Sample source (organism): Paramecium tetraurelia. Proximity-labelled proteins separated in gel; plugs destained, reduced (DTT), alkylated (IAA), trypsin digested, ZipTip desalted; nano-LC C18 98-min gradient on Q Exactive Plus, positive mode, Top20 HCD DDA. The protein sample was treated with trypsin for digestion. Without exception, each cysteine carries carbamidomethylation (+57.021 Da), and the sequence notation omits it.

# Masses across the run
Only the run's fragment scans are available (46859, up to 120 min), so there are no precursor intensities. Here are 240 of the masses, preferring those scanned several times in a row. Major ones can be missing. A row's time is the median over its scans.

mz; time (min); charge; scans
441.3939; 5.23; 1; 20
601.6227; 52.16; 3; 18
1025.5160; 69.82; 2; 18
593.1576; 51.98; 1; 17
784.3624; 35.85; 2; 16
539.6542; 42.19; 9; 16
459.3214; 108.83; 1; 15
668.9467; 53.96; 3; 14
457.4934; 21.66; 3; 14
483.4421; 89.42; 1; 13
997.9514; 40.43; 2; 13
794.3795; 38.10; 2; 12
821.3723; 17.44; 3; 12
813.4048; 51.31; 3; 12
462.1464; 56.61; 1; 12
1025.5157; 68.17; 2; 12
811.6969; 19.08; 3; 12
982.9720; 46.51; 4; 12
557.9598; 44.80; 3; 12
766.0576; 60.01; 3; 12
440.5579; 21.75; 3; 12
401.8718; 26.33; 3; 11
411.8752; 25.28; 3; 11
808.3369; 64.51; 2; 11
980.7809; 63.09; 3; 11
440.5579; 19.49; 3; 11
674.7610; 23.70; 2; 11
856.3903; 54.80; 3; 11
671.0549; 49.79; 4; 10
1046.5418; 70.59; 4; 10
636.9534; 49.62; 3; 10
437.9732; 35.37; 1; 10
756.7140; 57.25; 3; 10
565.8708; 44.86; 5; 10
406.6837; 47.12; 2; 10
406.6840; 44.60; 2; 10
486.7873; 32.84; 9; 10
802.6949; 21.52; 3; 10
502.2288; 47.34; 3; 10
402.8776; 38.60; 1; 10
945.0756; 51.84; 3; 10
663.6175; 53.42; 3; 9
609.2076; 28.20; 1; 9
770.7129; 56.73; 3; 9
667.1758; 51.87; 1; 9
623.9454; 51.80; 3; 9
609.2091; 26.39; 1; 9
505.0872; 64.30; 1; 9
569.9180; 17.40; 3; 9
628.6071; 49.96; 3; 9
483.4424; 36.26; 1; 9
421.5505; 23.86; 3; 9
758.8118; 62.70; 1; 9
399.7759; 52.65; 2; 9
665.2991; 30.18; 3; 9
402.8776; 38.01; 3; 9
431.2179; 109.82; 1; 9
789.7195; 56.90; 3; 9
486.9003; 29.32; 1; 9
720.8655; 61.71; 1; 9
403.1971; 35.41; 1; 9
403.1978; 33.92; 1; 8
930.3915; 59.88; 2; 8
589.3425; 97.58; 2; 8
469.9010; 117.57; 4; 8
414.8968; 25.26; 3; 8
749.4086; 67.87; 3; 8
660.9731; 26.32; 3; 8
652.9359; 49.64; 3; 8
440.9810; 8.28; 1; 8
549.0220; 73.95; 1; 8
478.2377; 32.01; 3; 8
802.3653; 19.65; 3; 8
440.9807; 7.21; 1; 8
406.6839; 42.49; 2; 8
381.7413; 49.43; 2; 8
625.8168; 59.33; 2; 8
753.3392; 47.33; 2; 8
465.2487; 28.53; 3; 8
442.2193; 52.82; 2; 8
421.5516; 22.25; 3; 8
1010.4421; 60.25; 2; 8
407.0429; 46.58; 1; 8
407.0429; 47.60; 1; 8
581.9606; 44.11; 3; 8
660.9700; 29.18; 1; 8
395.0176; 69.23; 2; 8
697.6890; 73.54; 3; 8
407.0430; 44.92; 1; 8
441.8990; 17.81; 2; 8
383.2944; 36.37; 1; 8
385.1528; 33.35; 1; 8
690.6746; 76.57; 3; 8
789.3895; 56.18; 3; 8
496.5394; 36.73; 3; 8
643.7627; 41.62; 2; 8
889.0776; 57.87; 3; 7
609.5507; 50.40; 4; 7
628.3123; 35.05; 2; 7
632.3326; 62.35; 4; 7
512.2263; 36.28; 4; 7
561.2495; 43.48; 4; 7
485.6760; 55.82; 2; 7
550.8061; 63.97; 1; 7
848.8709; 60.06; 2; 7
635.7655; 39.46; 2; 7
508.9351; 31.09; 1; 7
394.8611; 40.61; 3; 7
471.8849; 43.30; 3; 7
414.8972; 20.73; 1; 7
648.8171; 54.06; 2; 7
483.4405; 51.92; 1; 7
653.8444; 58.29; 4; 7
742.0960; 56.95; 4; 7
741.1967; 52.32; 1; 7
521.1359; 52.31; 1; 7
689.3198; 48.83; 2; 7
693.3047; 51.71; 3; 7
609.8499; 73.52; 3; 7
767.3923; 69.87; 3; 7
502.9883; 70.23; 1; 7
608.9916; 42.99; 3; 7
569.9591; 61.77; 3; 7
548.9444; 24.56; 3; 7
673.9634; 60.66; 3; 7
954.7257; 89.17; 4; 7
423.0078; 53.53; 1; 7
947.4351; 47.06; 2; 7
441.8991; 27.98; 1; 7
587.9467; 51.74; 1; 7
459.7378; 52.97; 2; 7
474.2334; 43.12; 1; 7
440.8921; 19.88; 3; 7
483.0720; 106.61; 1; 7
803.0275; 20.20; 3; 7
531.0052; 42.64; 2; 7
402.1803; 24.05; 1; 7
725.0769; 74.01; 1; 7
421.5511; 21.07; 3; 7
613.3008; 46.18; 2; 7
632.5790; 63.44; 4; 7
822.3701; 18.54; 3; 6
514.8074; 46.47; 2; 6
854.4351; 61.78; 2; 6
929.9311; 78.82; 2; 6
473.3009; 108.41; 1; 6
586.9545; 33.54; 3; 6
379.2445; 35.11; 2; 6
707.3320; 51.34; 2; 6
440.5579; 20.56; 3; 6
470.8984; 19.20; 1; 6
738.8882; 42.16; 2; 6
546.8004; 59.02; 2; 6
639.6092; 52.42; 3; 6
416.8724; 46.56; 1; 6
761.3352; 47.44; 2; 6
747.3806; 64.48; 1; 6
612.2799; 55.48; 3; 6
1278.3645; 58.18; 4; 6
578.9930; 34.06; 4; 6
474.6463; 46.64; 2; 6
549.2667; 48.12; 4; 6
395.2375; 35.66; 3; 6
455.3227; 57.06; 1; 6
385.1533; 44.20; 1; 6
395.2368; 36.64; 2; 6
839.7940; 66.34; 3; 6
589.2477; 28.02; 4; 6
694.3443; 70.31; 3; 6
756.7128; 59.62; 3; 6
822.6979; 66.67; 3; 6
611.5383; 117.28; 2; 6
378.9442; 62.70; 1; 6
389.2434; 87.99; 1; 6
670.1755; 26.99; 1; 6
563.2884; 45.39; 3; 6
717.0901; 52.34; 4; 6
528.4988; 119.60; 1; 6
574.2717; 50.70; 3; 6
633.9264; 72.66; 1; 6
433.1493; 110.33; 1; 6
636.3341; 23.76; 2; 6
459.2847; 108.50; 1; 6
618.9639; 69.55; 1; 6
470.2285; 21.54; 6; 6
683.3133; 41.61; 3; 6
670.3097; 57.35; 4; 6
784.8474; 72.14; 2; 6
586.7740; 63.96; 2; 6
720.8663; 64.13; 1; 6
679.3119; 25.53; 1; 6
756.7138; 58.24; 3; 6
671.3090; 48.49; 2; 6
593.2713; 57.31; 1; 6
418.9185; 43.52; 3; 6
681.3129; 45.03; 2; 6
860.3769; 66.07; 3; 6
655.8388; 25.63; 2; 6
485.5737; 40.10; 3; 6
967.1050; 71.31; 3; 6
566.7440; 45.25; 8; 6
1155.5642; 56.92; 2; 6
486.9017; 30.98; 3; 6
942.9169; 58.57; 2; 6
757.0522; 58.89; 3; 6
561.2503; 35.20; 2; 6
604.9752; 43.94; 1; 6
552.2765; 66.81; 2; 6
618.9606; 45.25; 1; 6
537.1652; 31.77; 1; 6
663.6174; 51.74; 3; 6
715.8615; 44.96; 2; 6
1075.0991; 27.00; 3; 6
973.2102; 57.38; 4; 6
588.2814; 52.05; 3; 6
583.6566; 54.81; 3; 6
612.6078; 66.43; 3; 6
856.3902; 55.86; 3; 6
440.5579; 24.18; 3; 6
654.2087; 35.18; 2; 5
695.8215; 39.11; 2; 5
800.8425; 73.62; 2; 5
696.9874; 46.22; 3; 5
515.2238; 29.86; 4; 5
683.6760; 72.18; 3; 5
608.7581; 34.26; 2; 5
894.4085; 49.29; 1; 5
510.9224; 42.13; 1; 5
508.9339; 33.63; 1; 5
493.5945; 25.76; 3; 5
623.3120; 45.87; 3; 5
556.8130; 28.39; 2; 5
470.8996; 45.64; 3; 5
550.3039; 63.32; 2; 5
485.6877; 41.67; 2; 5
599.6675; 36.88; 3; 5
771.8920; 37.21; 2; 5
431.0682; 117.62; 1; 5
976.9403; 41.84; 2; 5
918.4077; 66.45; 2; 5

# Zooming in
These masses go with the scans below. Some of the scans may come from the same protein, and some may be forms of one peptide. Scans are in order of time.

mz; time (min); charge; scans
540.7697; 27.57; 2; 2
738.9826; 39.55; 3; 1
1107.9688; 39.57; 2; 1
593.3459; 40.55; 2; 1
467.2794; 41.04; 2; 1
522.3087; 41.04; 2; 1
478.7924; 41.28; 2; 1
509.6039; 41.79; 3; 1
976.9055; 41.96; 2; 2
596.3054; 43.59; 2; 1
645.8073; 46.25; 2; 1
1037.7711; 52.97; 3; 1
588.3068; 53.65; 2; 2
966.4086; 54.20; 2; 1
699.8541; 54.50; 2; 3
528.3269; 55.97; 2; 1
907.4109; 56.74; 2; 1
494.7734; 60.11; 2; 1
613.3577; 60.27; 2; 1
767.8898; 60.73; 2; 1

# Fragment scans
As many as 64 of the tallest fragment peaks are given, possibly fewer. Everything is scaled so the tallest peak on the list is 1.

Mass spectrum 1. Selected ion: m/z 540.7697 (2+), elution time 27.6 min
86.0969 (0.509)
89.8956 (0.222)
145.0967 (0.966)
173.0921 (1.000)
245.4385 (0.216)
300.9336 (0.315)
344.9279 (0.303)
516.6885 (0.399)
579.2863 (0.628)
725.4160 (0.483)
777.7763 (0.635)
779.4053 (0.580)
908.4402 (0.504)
Proposed sequence: TAETVFQER
Posterior probability: 90%
Protein: pyruvate, phosphate dikinase (GSPATT00012163001, A0D0P4)
Fragment ions: 579.2863 y4, 779.4053 y6, 908.4402 y7, 173.0921 b2, 145.0967 a2

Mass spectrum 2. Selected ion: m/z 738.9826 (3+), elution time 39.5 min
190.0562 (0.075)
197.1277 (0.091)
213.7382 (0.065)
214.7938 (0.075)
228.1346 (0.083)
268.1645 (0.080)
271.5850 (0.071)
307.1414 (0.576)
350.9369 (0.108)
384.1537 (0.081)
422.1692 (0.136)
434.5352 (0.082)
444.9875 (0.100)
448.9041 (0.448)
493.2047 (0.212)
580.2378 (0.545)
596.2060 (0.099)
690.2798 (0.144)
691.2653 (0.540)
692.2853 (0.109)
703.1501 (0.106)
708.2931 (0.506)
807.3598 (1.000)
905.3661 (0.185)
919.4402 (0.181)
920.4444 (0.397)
Proposed sequence: LTATNECDCTEIVQSADCK
Posterior probability: 90%
Protein: Mini antigen (GSPATT00009130001, A0CPM1)
Fragment ions: 307.1414 y2, 422.1692 y3, 493.2047 y4, 580.2378 y5, 708.2931 y6, 807.3598 y7, 920.4444 y8, 905.3661 b8, 690.2798 y6-H2O, 691.2653 y6-NH3, 197.1277 b2-H2O, 268.1645 b3-H2O, 228.1346 int VQ

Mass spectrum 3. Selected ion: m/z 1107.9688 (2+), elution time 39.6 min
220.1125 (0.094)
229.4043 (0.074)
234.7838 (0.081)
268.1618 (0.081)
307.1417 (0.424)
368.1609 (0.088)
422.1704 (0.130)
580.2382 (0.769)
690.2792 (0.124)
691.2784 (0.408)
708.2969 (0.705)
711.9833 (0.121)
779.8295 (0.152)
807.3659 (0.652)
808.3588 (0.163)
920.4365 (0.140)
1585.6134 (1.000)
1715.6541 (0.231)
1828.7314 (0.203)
The same neutral mass as scan 2, in a different charge state and at about the same time. The peaks in common include that scan's y2, y3, y5, y6, y7 and y8.
Proposed sequence: LTATNECDCTEIVQSADCK
Posterior probability: 90%
Protein: Mini antigen (GSPATT00009130001, A0CPM1)
Fragment ions: 307.1417 y2, 422.1704 y3, 580.2382 y5, 708.2969 y6, 807.3659 y7, 920.4365 y8, 1585.6134 y13, 1828.7314 y15, 690.2792 y6-H2O, 691.2784 y6-NH3, 268.1618 b3-H2O

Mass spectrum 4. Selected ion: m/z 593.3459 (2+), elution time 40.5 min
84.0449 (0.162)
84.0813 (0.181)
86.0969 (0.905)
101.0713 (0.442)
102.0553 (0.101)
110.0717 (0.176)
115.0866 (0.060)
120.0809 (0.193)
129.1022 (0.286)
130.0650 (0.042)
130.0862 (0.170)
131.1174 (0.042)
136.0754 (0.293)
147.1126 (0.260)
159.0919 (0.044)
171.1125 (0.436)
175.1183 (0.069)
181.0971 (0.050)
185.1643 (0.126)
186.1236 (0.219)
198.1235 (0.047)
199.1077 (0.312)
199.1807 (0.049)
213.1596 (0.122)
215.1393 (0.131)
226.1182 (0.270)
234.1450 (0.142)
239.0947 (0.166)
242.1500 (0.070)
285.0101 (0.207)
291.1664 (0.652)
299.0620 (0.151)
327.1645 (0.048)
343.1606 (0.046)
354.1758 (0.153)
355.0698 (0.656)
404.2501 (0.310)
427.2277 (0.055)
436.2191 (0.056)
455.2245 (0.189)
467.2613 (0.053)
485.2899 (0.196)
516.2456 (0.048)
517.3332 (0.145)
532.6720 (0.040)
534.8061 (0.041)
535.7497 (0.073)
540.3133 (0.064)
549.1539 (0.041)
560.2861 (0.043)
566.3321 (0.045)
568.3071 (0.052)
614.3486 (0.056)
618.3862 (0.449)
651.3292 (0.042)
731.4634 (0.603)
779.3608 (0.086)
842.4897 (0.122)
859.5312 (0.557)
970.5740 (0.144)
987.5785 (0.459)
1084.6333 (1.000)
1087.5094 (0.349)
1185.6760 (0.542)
Proposed sequence: TPQQITLIGSK
Posterior probability: 99%
Protein: pyruvate, phosphate dikinase (GSPATT00012163001, A0D0P4)
Fragment ions: 147.1126 y1, 234.1450 y2, 291.1664 y3, 404.2501 y4, 517.3332 y5, 618.3862 y6, 731.4634 y7, 859.5312 y8, 987.5785 y9, 1084.6333 y10, 199.1077 b2, 327.1645 b3, 455.2245 b4, 568.3071 b5, 129.1022 y1-H2O, 130.0862 y1-NH3, 842.4897 y8-NH3, 485.2899 y9-H2O²⁺, 181.0971 b2-H2O, 171.1125 a2, 427.2277 a4, 540.3133 a5, 1185.6760 parent, 198.1235 int PQ-CO, 215.1393 int IT, 226.1182 int PQ, 242.1500 int QI, 354.1758 int PQQ, 467.2613 int PQQI, 84.0449 immonium Q-NH3, 84.0813 immonium K-NH3, 86.0969 immonium L/I, 101.0713 immonium Q

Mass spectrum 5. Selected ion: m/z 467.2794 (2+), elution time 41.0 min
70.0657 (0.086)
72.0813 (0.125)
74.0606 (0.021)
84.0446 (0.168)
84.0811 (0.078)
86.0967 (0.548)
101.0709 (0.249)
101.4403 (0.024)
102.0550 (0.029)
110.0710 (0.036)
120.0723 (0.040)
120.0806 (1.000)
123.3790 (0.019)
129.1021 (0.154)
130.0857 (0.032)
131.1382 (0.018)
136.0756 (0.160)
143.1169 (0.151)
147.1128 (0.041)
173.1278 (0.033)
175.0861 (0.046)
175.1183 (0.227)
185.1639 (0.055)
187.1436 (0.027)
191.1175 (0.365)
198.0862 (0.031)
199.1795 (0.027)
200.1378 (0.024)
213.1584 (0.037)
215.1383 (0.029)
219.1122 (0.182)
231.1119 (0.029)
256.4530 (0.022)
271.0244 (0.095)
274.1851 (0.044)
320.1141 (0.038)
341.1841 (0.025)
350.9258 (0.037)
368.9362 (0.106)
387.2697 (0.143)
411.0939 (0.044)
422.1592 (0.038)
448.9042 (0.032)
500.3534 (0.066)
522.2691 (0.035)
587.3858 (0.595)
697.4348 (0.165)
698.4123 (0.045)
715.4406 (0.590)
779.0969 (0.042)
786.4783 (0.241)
Proposed sequence: FAQSILVR
Posterior probability: 99%
Protein: pyruvate, phosphate dikinase (GSPATT00012163001, A0D0P4)
Fragment ions: 175.1183 y1, 274.1851 y2, 387.2697 y3, 500.3534 y4, 587.3858 y5, 715.4406 y6, 786.4783 y7, 219.1122 b2, 697.4348 y6-H2O, 698.4123 y6-NH3, 191.1175 a2, 185.1639 int LV-CO, 213.1584 int LV, 72.0813 immonium V, 84.0446 immonium Q-NH3, 86.0967 immonium L/I, 101.0709 immonium Q, 120.0806 immonium F

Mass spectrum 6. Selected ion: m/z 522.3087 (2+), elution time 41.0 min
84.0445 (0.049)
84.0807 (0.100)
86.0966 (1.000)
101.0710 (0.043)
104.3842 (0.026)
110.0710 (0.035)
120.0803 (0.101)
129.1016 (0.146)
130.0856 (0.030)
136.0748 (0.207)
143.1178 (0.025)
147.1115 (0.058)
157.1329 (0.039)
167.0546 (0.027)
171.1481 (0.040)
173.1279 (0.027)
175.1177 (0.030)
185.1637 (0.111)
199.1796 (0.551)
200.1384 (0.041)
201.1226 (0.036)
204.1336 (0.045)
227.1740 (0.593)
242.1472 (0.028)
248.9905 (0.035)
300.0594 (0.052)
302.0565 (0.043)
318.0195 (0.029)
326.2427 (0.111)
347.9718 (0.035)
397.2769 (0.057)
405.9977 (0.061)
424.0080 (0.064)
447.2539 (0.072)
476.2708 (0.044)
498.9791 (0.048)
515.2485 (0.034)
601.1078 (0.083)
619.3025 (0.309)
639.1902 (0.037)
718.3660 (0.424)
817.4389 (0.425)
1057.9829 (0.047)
Proposed sequence: LLVVGDGSVGK
Posterior probability: 99%
Protein: Uncharacterized protein (GSPATT00005447001, A0BQ79)
Fragment ions: 147.1115 y1, 204.1336 y2, 447.2539 y5, 619.3025 y7, 718.3660 y8, 817.4389 y9, 227.1740 b2, 326.2427 b3, 129.1016 y1-H2O, 130.0856 y1-NH3, 199.1796 a2, 84.0807 immonium K-NH3, 86.0966 immonium L/I

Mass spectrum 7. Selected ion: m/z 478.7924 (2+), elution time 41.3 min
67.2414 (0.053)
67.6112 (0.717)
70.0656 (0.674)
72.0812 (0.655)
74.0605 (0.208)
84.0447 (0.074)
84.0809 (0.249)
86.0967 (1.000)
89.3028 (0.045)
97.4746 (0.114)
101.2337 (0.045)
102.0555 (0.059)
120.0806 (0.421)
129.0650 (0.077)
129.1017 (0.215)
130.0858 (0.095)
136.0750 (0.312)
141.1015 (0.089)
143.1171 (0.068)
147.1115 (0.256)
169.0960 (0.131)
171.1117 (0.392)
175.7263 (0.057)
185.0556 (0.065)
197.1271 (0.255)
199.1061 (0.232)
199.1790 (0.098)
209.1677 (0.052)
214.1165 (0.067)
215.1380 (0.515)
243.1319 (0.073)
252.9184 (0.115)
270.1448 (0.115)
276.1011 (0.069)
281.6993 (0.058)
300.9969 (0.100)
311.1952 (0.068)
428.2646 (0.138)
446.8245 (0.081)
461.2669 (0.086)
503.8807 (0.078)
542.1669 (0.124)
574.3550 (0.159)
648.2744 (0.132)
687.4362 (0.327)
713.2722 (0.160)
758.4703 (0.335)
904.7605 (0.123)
Proposed sequence: TPAIINSLK
Posterior probability: 50%
Alternatives: TPALINSIK 50%
I/L variants: identical fragment masses.
Protein: 4a-hydroxytetrahydrobiopterin dehydratase (GSPATT00037530001, A0CE77)
Fragment ions, taking the likeliest candidate: 147.1115 y1, 461.2669 y4, 574.3550 y5, 687.4362 y6, 758.4703 y7, 428.2646 y8²⁺, 199.1061 b2, 270.1448 b3, 129.1017 y1-H2O, 130.0858 y1-NH3, 74.0605 a1, 171.1117 a2, 141.1015 int PA-CO, 169.0960 int PA, 70.0656 immonium P, 84.0809 immonium K-NH3, 86.0967 immonium L/I

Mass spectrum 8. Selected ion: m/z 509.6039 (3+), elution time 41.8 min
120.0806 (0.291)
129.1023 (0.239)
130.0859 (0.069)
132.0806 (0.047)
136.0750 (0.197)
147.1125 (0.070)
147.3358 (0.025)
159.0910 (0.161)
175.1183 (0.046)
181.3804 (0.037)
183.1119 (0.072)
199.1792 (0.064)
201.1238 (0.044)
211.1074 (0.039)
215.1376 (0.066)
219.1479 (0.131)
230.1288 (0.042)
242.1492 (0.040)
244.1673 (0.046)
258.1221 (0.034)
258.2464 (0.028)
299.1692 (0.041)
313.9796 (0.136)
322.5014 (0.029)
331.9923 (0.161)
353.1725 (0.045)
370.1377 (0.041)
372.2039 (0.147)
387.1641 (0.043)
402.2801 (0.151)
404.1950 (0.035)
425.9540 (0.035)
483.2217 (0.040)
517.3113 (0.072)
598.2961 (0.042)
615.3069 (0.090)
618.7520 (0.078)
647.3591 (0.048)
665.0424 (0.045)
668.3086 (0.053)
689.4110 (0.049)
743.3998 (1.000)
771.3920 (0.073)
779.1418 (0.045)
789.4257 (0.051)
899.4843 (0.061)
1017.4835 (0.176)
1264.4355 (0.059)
Proposed sequence: WAELQGVPEDVRK
Posterior probability: 99%
Protein: pyruvate, phosphate dikinase (GSPATT00012163001, A0D0P4)
Fragment ions: 147.1125 y1, 402.2801 y3, 517.3113 y4, 743.3998 y6, 372.2039 y6²⁺, 899.4843 y8, 258.1221 b2, 387.1641 b3, 129.1023 y1-H2O, 130.0859 y1-NH3, 230.1288 a2, 242.1492 int LQ, 299.1692 int LQG, 159.0910 immonium W

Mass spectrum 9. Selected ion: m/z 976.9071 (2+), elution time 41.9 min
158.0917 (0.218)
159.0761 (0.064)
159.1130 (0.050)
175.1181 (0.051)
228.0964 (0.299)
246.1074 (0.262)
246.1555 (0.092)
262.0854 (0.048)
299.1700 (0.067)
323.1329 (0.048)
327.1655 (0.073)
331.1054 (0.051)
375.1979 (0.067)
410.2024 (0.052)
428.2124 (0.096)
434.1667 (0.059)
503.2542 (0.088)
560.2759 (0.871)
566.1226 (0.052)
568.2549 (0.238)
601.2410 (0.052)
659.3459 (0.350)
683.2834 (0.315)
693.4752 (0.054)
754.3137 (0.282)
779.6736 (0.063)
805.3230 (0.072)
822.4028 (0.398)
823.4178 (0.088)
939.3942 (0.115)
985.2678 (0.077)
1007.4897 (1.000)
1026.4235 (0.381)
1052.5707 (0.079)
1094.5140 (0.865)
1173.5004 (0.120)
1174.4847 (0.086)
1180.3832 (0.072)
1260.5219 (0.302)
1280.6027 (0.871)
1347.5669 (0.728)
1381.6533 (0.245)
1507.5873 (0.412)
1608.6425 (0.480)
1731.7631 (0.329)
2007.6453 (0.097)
Proposed sequence: TGSVTCSSFSNAADCNFK
Posterior probability: 99%
Protein: Mini antigen (GSPATT00009130001, A0CPM1)
Fragment ions: 568.2549 y4, 683.2834 y5, 754.3137 y6, 939.3942 y8, 1026.4235 y9, 1173.5004 y10, 1260.5219 y11, 1347.5669 y12, 1507.5873 y13, 1608.6425 y14, 159.0761 b2, 246.1074 b3, 228.0964 b3-H2O, 327.1655 b4-H2O, 428.2124 b5-H2O

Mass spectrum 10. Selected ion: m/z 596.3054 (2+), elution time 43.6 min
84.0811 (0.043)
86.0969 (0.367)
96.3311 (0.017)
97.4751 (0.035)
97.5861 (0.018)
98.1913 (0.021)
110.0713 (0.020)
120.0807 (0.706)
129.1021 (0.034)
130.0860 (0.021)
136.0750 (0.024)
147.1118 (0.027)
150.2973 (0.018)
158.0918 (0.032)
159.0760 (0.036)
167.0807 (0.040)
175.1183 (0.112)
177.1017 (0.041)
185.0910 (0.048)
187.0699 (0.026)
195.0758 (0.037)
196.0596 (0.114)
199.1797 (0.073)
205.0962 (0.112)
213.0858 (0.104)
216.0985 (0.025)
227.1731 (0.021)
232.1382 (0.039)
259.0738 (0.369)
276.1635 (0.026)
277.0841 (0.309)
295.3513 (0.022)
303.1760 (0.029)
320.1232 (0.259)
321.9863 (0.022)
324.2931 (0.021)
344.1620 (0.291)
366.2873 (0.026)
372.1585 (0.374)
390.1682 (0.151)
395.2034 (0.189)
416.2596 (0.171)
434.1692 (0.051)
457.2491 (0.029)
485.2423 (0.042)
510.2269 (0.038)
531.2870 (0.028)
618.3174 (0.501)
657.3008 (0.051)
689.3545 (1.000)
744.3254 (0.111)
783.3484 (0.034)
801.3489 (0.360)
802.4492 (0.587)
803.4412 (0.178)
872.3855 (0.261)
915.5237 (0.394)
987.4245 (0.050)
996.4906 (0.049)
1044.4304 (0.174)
Proposed sequence: EM(+15.99)ILASDLAGR
Posterior probability: 99%
Protein: pyruvate, phosphate dikinase (GSPATT00012163001, A0D0P4)
Fragment ions: 175.1183 y1, 232.1382 y2, 303.1760 y3, 416.2596 y4, 531.2870 y5, 618.3174 y6, 689.3545 y7, 915.5237 y9, 277.0841 b2, 390.1682 b3, 158.0918 y1-NH3, 213.0858 b2-CH4SO, 259.0738 b2-H2O, 372.1585 b3-H2O, 485.2423 b4-H2O, 159.0760 int AS, 199.1797 int IL-CO, 227.1731 int IL, 86.0969 immonium L/I

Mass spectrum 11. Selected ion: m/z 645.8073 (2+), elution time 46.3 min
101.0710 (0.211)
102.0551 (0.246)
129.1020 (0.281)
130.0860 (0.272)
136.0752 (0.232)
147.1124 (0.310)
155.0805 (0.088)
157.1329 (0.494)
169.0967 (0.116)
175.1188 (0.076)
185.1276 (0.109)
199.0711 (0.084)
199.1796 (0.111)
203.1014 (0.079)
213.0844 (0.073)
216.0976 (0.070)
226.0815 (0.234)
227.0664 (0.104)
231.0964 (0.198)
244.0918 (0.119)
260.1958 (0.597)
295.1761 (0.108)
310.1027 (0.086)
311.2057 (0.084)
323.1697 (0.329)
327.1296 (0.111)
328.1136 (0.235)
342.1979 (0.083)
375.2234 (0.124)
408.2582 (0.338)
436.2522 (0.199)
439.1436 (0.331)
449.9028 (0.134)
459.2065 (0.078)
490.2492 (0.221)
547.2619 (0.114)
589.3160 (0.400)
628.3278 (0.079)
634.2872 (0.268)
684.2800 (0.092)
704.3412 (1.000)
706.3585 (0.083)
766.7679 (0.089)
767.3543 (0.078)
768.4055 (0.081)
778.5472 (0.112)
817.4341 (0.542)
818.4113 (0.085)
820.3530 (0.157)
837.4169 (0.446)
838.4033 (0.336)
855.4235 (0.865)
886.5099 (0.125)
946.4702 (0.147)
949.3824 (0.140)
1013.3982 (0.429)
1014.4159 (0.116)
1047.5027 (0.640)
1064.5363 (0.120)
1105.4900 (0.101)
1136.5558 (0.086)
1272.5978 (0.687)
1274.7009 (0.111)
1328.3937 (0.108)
Proposed sequence: QDTELDVDDLK
Posterior probability: 99%
Protein: pyruvate, phosphate dikinase (GSPATT00012163001, A0D0P4)
Fragment ions: 147.1124 y1, 260.1958 y2, 375.2234 y3, 490.2492 y4, 589.3160 y5, 704.3412 y6, 817.4341 y7, 946.4702 y8, 244.0918 b2, 129.1020 y1-H2O, 130.0860 y1-NH3, 226.0815 b2-H2O, 227.0664 b2-NH3, 327.1296 b3-H2O, 328.1136 b3-NH3, 684.2800 b6-H2O, 1013.3982 b9-H2O, 101.0710 a1, 216.0976 a2, 203.1014 int TE-CO, 213.0844 int TE-H2O, 231.0964 int TE, 459.2065 int DTEL, 102.0551 immonium E

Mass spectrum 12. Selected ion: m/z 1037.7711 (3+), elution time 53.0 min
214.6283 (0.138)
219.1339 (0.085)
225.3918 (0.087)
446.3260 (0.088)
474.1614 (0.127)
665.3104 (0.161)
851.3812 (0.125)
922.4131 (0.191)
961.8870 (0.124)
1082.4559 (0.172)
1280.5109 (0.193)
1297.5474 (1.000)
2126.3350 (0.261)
Proposed sequence: TVDCTTYTTQPTCDAVNTCAWNDTTSK
Posterior probability: 60%
Alternatives: none of these 40%
Protein: Mini antigen (GSPATT00009130001, A0CPM1), if the peptide is right
Fragment ions: 665.3104 y6, 851.3812 y7, 1082.4559 y9, 1297.5474 y11, 1280.5109 y11-NH3, 474.1614 int PTCD

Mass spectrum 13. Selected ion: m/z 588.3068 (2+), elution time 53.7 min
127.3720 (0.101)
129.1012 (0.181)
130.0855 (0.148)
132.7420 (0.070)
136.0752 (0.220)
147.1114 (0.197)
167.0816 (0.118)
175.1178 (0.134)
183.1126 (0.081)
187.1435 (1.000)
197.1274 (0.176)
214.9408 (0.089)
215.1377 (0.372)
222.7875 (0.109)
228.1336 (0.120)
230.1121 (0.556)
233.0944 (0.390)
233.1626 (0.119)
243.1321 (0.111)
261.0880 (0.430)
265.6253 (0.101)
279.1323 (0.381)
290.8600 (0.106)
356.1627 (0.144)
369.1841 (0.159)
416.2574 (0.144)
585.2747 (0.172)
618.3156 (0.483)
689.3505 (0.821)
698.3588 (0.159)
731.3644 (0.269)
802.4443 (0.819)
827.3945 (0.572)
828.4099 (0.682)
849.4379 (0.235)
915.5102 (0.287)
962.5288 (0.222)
Compared with scan 10, the neutral mass is about 16.00 Da lighter. Recurring here: that scan's y1, y4, y6, y7 and y9. Moved by the same mass: scan 10's b2 to 261.0880.
Proposed sequence: EMILASDLAGR
Posterior probability: 99%
Protein: pyruvate, phosphate dikinase (GSPATT00012163001, A0D0P4)
Fragment ions: 175.1178 y1, 416.2574 y4, 618.3156 y6, 689.3505 y7, 915.5102 y9, 261.0880 b2, 356.1627 b3-H2O, 233.0944 a2

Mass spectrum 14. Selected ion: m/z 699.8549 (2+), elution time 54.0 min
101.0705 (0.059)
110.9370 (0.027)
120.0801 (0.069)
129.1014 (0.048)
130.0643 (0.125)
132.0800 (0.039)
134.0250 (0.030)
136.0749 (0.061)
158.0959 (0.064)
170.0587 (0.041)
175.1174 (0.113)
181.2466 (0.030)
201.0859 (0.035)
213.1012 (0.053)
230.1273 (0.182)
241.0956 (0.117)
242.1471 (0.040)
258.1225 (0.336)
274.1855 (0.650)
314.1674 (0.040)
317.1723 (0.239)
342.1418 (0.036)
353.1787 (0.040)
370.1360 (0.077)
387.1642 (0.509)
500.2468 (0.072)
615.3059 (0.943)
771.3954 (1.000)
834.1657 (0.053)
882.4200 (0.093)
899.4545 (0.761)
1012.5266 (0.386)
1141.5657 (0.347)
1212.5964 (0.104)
Compared with scan 8, the neutral mass is about 128.09 Da lighter. Shared peaks include scan 8's b2 and b3. Shifted by that mass: scan 8's y3 to 274.1855 (y2 here), y6 to 615.3059 (y5 here), y8 to 771.3954 (y7 here).
Proposed sequence: WAELQGVPEDVR
Posterior probability: 99%
Protein: pyruvate, phosphate dikinase (GSPATT00012163001, A0D0P4)
Fragment ions: 175.1174 y1, 274.1855 y2, 615.3059 y5, 771.3954 y7, 899.4545 y8, 1012.5266 y9, 1141.5657 y10, 258.1225 b2, 387.1642 b3, 500.2468 b4, 882.4200 y8-NH3, 230.1273 a2, 201.0859 int AE, 242.1471 int LQ, 314.1674 int AEL, 101.0705 immonium Q

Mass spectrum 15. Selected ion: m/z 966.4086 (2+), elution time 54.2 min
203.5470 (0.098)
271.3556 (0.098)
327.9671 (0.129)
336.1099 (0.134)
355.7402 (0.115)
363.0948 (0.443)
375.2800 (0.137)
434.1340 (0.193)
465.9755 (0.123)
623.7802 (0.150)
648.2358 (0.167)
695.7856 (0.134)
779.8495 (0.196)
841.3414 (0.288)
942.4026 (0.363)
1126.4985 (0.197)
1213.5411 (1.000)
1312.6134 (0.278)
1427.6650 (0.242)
Proposed sequence: CSDAADVSALTSANCFDK
Posterior probability: 90%
Protein: Mini antigen (GSPATT00009130001, A0CPM1)
Fragment ions: 841.3414 y7, 942.4026 y8, 1126.4985 y10, 1213.5411 y11, 1312.6134 y12, 1427.6650 y13, 363.0948 b3, 434.1340 b4

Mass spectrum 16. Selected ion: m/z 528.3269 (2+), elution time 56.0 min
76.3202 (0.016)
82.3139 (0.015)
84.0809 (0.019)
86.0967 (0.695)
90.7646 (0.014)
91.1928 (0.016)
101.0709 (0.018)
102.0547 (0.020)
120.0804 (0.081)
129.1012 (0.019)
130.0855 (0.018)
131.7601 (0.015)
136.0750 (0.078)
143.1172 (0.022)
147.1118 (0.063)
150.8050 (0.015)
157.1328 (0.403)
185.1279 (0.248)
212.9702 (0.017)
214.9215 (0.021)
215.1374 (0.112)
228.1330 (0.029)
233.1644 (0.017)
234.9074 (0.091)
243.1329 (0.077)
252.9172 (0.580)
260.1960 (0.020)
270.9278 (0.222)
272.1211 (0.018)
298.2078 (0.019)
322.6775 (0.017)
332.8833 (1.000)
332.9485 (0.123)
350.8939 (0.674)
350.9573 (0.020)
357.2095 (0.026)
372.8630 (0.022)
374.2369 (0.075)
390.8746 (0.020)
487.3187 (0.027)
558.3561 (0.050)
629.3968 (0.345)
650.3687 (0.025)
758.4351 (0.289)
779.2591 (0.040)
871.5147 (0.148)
Proposed sequence: AIIEAALNIK
Posterior probability: 99%
Protein: pyruvate, phosphate dikinase (GSPATT00012163001, A0D0P4)
Fragment ions: 147.1118 y1, 260.1960 y2, 374.2369 y3, 487.3187 y4, 558.3561 y5, 629.3968 y6, 758.4351 y7, 871.5147 y8, 185.1279 b2, 298.2078 b3, 129.1012 y1-H2O, 130.0855 y1-NH3, 357.2095 y3-NH3, 157.1328 a2, 215.1374 int IE-CO, 228.1330 int LN, 243.1329 int IE, 272.1211 int EAA, 84.0809 immonium K-NH3, 86.0967 immonium L/I, 102.0547 immonium E

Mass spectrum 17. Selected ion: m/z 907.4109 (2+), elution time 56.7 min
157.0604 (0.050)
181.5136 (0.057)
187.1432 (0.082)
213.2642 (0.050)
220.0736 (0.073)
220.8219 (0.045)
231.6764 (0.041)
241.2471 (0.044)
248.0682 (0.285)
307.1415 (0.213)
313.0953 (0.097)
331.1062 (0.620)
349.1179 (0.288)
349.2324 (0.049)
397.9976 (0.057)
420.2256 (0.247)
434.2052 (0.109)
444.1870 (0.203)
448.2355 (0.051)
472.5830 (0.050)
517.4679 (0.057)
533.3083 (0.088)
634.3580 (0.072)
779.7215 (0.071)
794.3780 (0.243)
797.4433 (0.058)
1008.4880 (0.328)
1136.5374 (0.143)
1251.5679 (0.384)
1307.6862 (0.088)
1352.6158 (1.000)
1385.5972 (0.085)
Proposed sequence: CSTITDQDVCTILCK
Posterior probability: 60%
Alternatives: CSTITDQDVCTLLCK 35%
I/L variants: identical fragment masses.
Protein: Mini antigen (GSPATT00009130001, A0CPM1)
Fragment ions, taking the likeliest candidate: 307.1415 y2, 420.2256 y3, 533.3083 y4, 634.3580 y5, 794.3780 y6, 1008.4880 y8, 1136.5374 y9, 1251.5679 y10, 1352.6158 y11, 248.0682 b2, 349.1179 b3, 331.1062 b3-H2O, 444.1870 b4-H2O, 220.0736 a2

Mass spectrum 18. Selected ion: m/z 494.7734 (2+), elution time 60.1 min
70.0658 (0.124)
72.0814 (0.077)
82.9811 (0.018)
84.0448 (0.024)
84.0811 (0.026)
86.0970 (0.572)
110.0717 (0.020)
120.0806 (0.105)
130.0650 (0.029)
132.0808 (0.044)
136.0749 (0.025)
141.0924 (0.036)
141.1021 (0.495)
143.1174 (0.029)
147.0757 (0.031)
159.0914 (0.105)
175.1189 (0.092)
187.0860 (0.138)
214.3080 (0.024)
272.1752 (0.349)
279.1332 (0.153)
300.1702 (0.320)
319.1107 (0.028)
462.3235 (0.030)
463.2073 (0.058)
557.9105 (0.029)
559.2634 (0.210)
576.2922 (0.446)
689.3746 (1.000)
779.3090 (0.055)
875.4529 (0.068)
Proposed sequence: LWLLQCR
Posterior probability: 99%
Protein: pyruvate, phosphate dikinase (GSPATT00012163001, A0D0P4)
Fragment ions: 175.1189 y1, 463.2073 y3, 576.2922 y4, 689.3746 y5, 875.4529 y6, 300.1702 b2, 559.2634 y4-NH3, 272.1752 a2, 84.0448 immonium Q-NH3, 86.0970 immonium L/I, 159.0914 immonium W

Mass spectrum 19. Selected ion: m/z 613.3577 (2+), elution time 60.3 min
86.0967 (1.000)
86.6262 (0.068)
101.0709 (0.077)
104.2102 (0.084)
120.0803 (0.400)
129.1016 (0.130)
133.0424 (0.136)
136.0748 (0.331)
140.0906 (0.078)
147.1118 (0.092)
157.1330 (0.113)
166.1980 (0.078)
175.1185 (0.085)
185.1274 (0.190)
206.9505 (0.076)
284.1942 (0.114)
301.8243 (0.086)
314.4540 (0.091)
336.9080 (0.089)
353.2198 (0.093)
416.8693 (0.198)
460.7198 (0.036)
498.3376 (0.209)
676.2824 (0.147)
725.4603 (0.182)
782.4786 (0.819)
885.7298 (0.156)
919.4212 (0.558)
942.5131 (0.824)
Proposed sequence: LAVCGLNPIIR
Posterior probability: 99%
Protein: Uncharacterized protein (GSPATT00005061001, A0BP45)
Fragment ions: 175.1185 y1, 498.3376 y4, 725.4603 y6, 782.4786 y7, 942.5131 y8, 185.1274 b2, 284.1942 b3, 157.1330 a2, 86.0967 immonium L/I, 133.0424 immonium C(cam)

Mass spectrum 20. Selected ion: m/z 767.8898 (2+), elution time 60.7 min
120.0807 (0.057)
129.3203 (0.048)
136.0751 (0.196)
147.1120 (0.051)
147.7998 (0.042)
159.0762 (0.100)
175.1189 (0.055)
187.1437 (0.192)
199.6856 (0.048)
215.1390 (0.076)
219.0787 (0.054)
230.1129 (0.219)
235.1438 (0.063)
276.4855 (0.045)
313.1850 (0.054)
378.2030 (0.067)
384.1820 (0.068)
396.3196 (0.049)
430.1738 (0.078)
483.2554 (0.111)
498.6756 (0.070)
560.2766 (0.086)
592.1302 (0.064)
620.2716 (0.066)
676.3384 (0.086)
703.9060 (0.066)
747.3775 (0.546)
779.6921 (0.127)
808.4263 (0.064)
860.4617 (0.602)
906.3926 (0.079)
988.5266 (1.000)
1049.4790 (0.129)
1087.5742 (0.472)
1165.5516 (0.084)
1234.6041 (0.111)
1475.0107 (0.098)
Proposed sequence: TGAAM(+15.99)VQIACDLLR
Posterior probability: 99%
Protein: pyruvate, phosphate dikinase (GSPATT00012163001, A0D0P4)
Fragment ions: 175.1189 y1, 676.3384 y5, 747.3775 y6, 860.4617 y7, 988.5266 y8, 1087.5742 y9, 1234.6041 y10, 159.0762 b2, 230.1129 b3, 430.1738 b5-H2O, 483.2554 b6-CH4SO, 219.0787 int AM(+15.99), 313.1850 int QIA

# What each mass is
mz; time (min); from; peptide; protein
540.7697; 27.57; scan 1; TAETVFQER; pyruvate, phosphate dikinase (A0D0P4)
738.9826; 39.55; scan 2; LTATNECDCTEIVQSADCK; Mini antigen (A0CPM1)
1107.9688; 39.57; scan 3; LTATNECDCTEIVQSADCK; Mini antigen (A0CPM1)
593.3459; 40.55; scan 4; TPQQITLIGSK; pyruvate, phosphate dikinase (A0D0P4)
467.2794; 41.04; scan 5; FAQSILVR; pyruvate, phosphate dikinase (A0D0P4)
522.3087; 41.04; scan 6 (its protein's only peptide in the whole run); LLVVGDGSVGK; Uncharacterized protein (A0BQ79) (rests on one peptide)
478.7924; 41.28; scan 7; TPAIINSLK (I or L uncertain); 4a-hydroxytetrahydrobiopterin dehydratase (A0CE77)
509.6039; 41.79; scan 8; WAELQGVPEDVRK; pyruvate, phosphate dikinase (A0D0P4)
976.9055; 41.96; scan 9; TGSVTCSSFSNAADCNFK; Mini antigen (A0CPM1)
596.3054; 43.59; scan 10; EM(+15.99)ILASDLAGR; pyruvate, phosphate dikinase (A0D0P4)
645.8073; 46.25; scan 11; QDTELDVDDLK; pyruvate, phosphate dikinase (A0D0P4)
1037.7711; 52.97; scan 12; TVDCTTYTTQPTCDAVNTCAWNDTTSK (uncertain); Mini antigen (A0CPM1), if the peptide is right
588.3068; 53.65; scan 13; EMILASDLAGR; pyruvate, phosphate dikinase (A0D0P4)
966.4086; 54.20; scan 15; CSDAADVSALTSANCFDK; Mini antigen (A0CPM1)
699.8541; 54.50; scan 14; WAELQGVPEDVR; pyruvate, phosphate dikinase (A0D0P4)
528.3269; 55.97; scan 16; AIIEAALNIK; pyruvate, phosphate dikinase (A0D0P4)
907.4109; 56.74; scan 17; CSTITDQDVCTILCK (I or L uncertain); Mini antigen (A0CPM1)
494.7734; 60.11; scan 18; LWLLQCR; pyruvate, phosphate dikinase (A0D0P4)
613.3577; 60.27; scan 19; LAVCGLNPIIR; Uncharacterized protein (A0BP45)
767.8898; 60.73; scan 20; TGAAM(+15.99)VQIACDLLR; pyruvate, phosphate dikinase (A0D0P4)

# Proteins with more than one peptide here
- Scans 1, 4, 5, 8, 10, 11, 13, 14, 16, 18 and 20: 10 peptides of pyruvate, phosphate dikinase (GSPATT00012163001, A0D0P4). These scans cover residues 27-37, 146-156, 158-170, 213-219, 224-237, 299-306, 455-465, 551-560 and 591-599 of its 741 residues.
- Scans 2, 3, 9, 15 and 17: 4 peptides of Mini antigen (GSPATT00009130001, A0CPM1). These scans cover residues 18-36, 118-135, 158-172 and 216-233 of its 269 residues. Scan 12 may belong here too.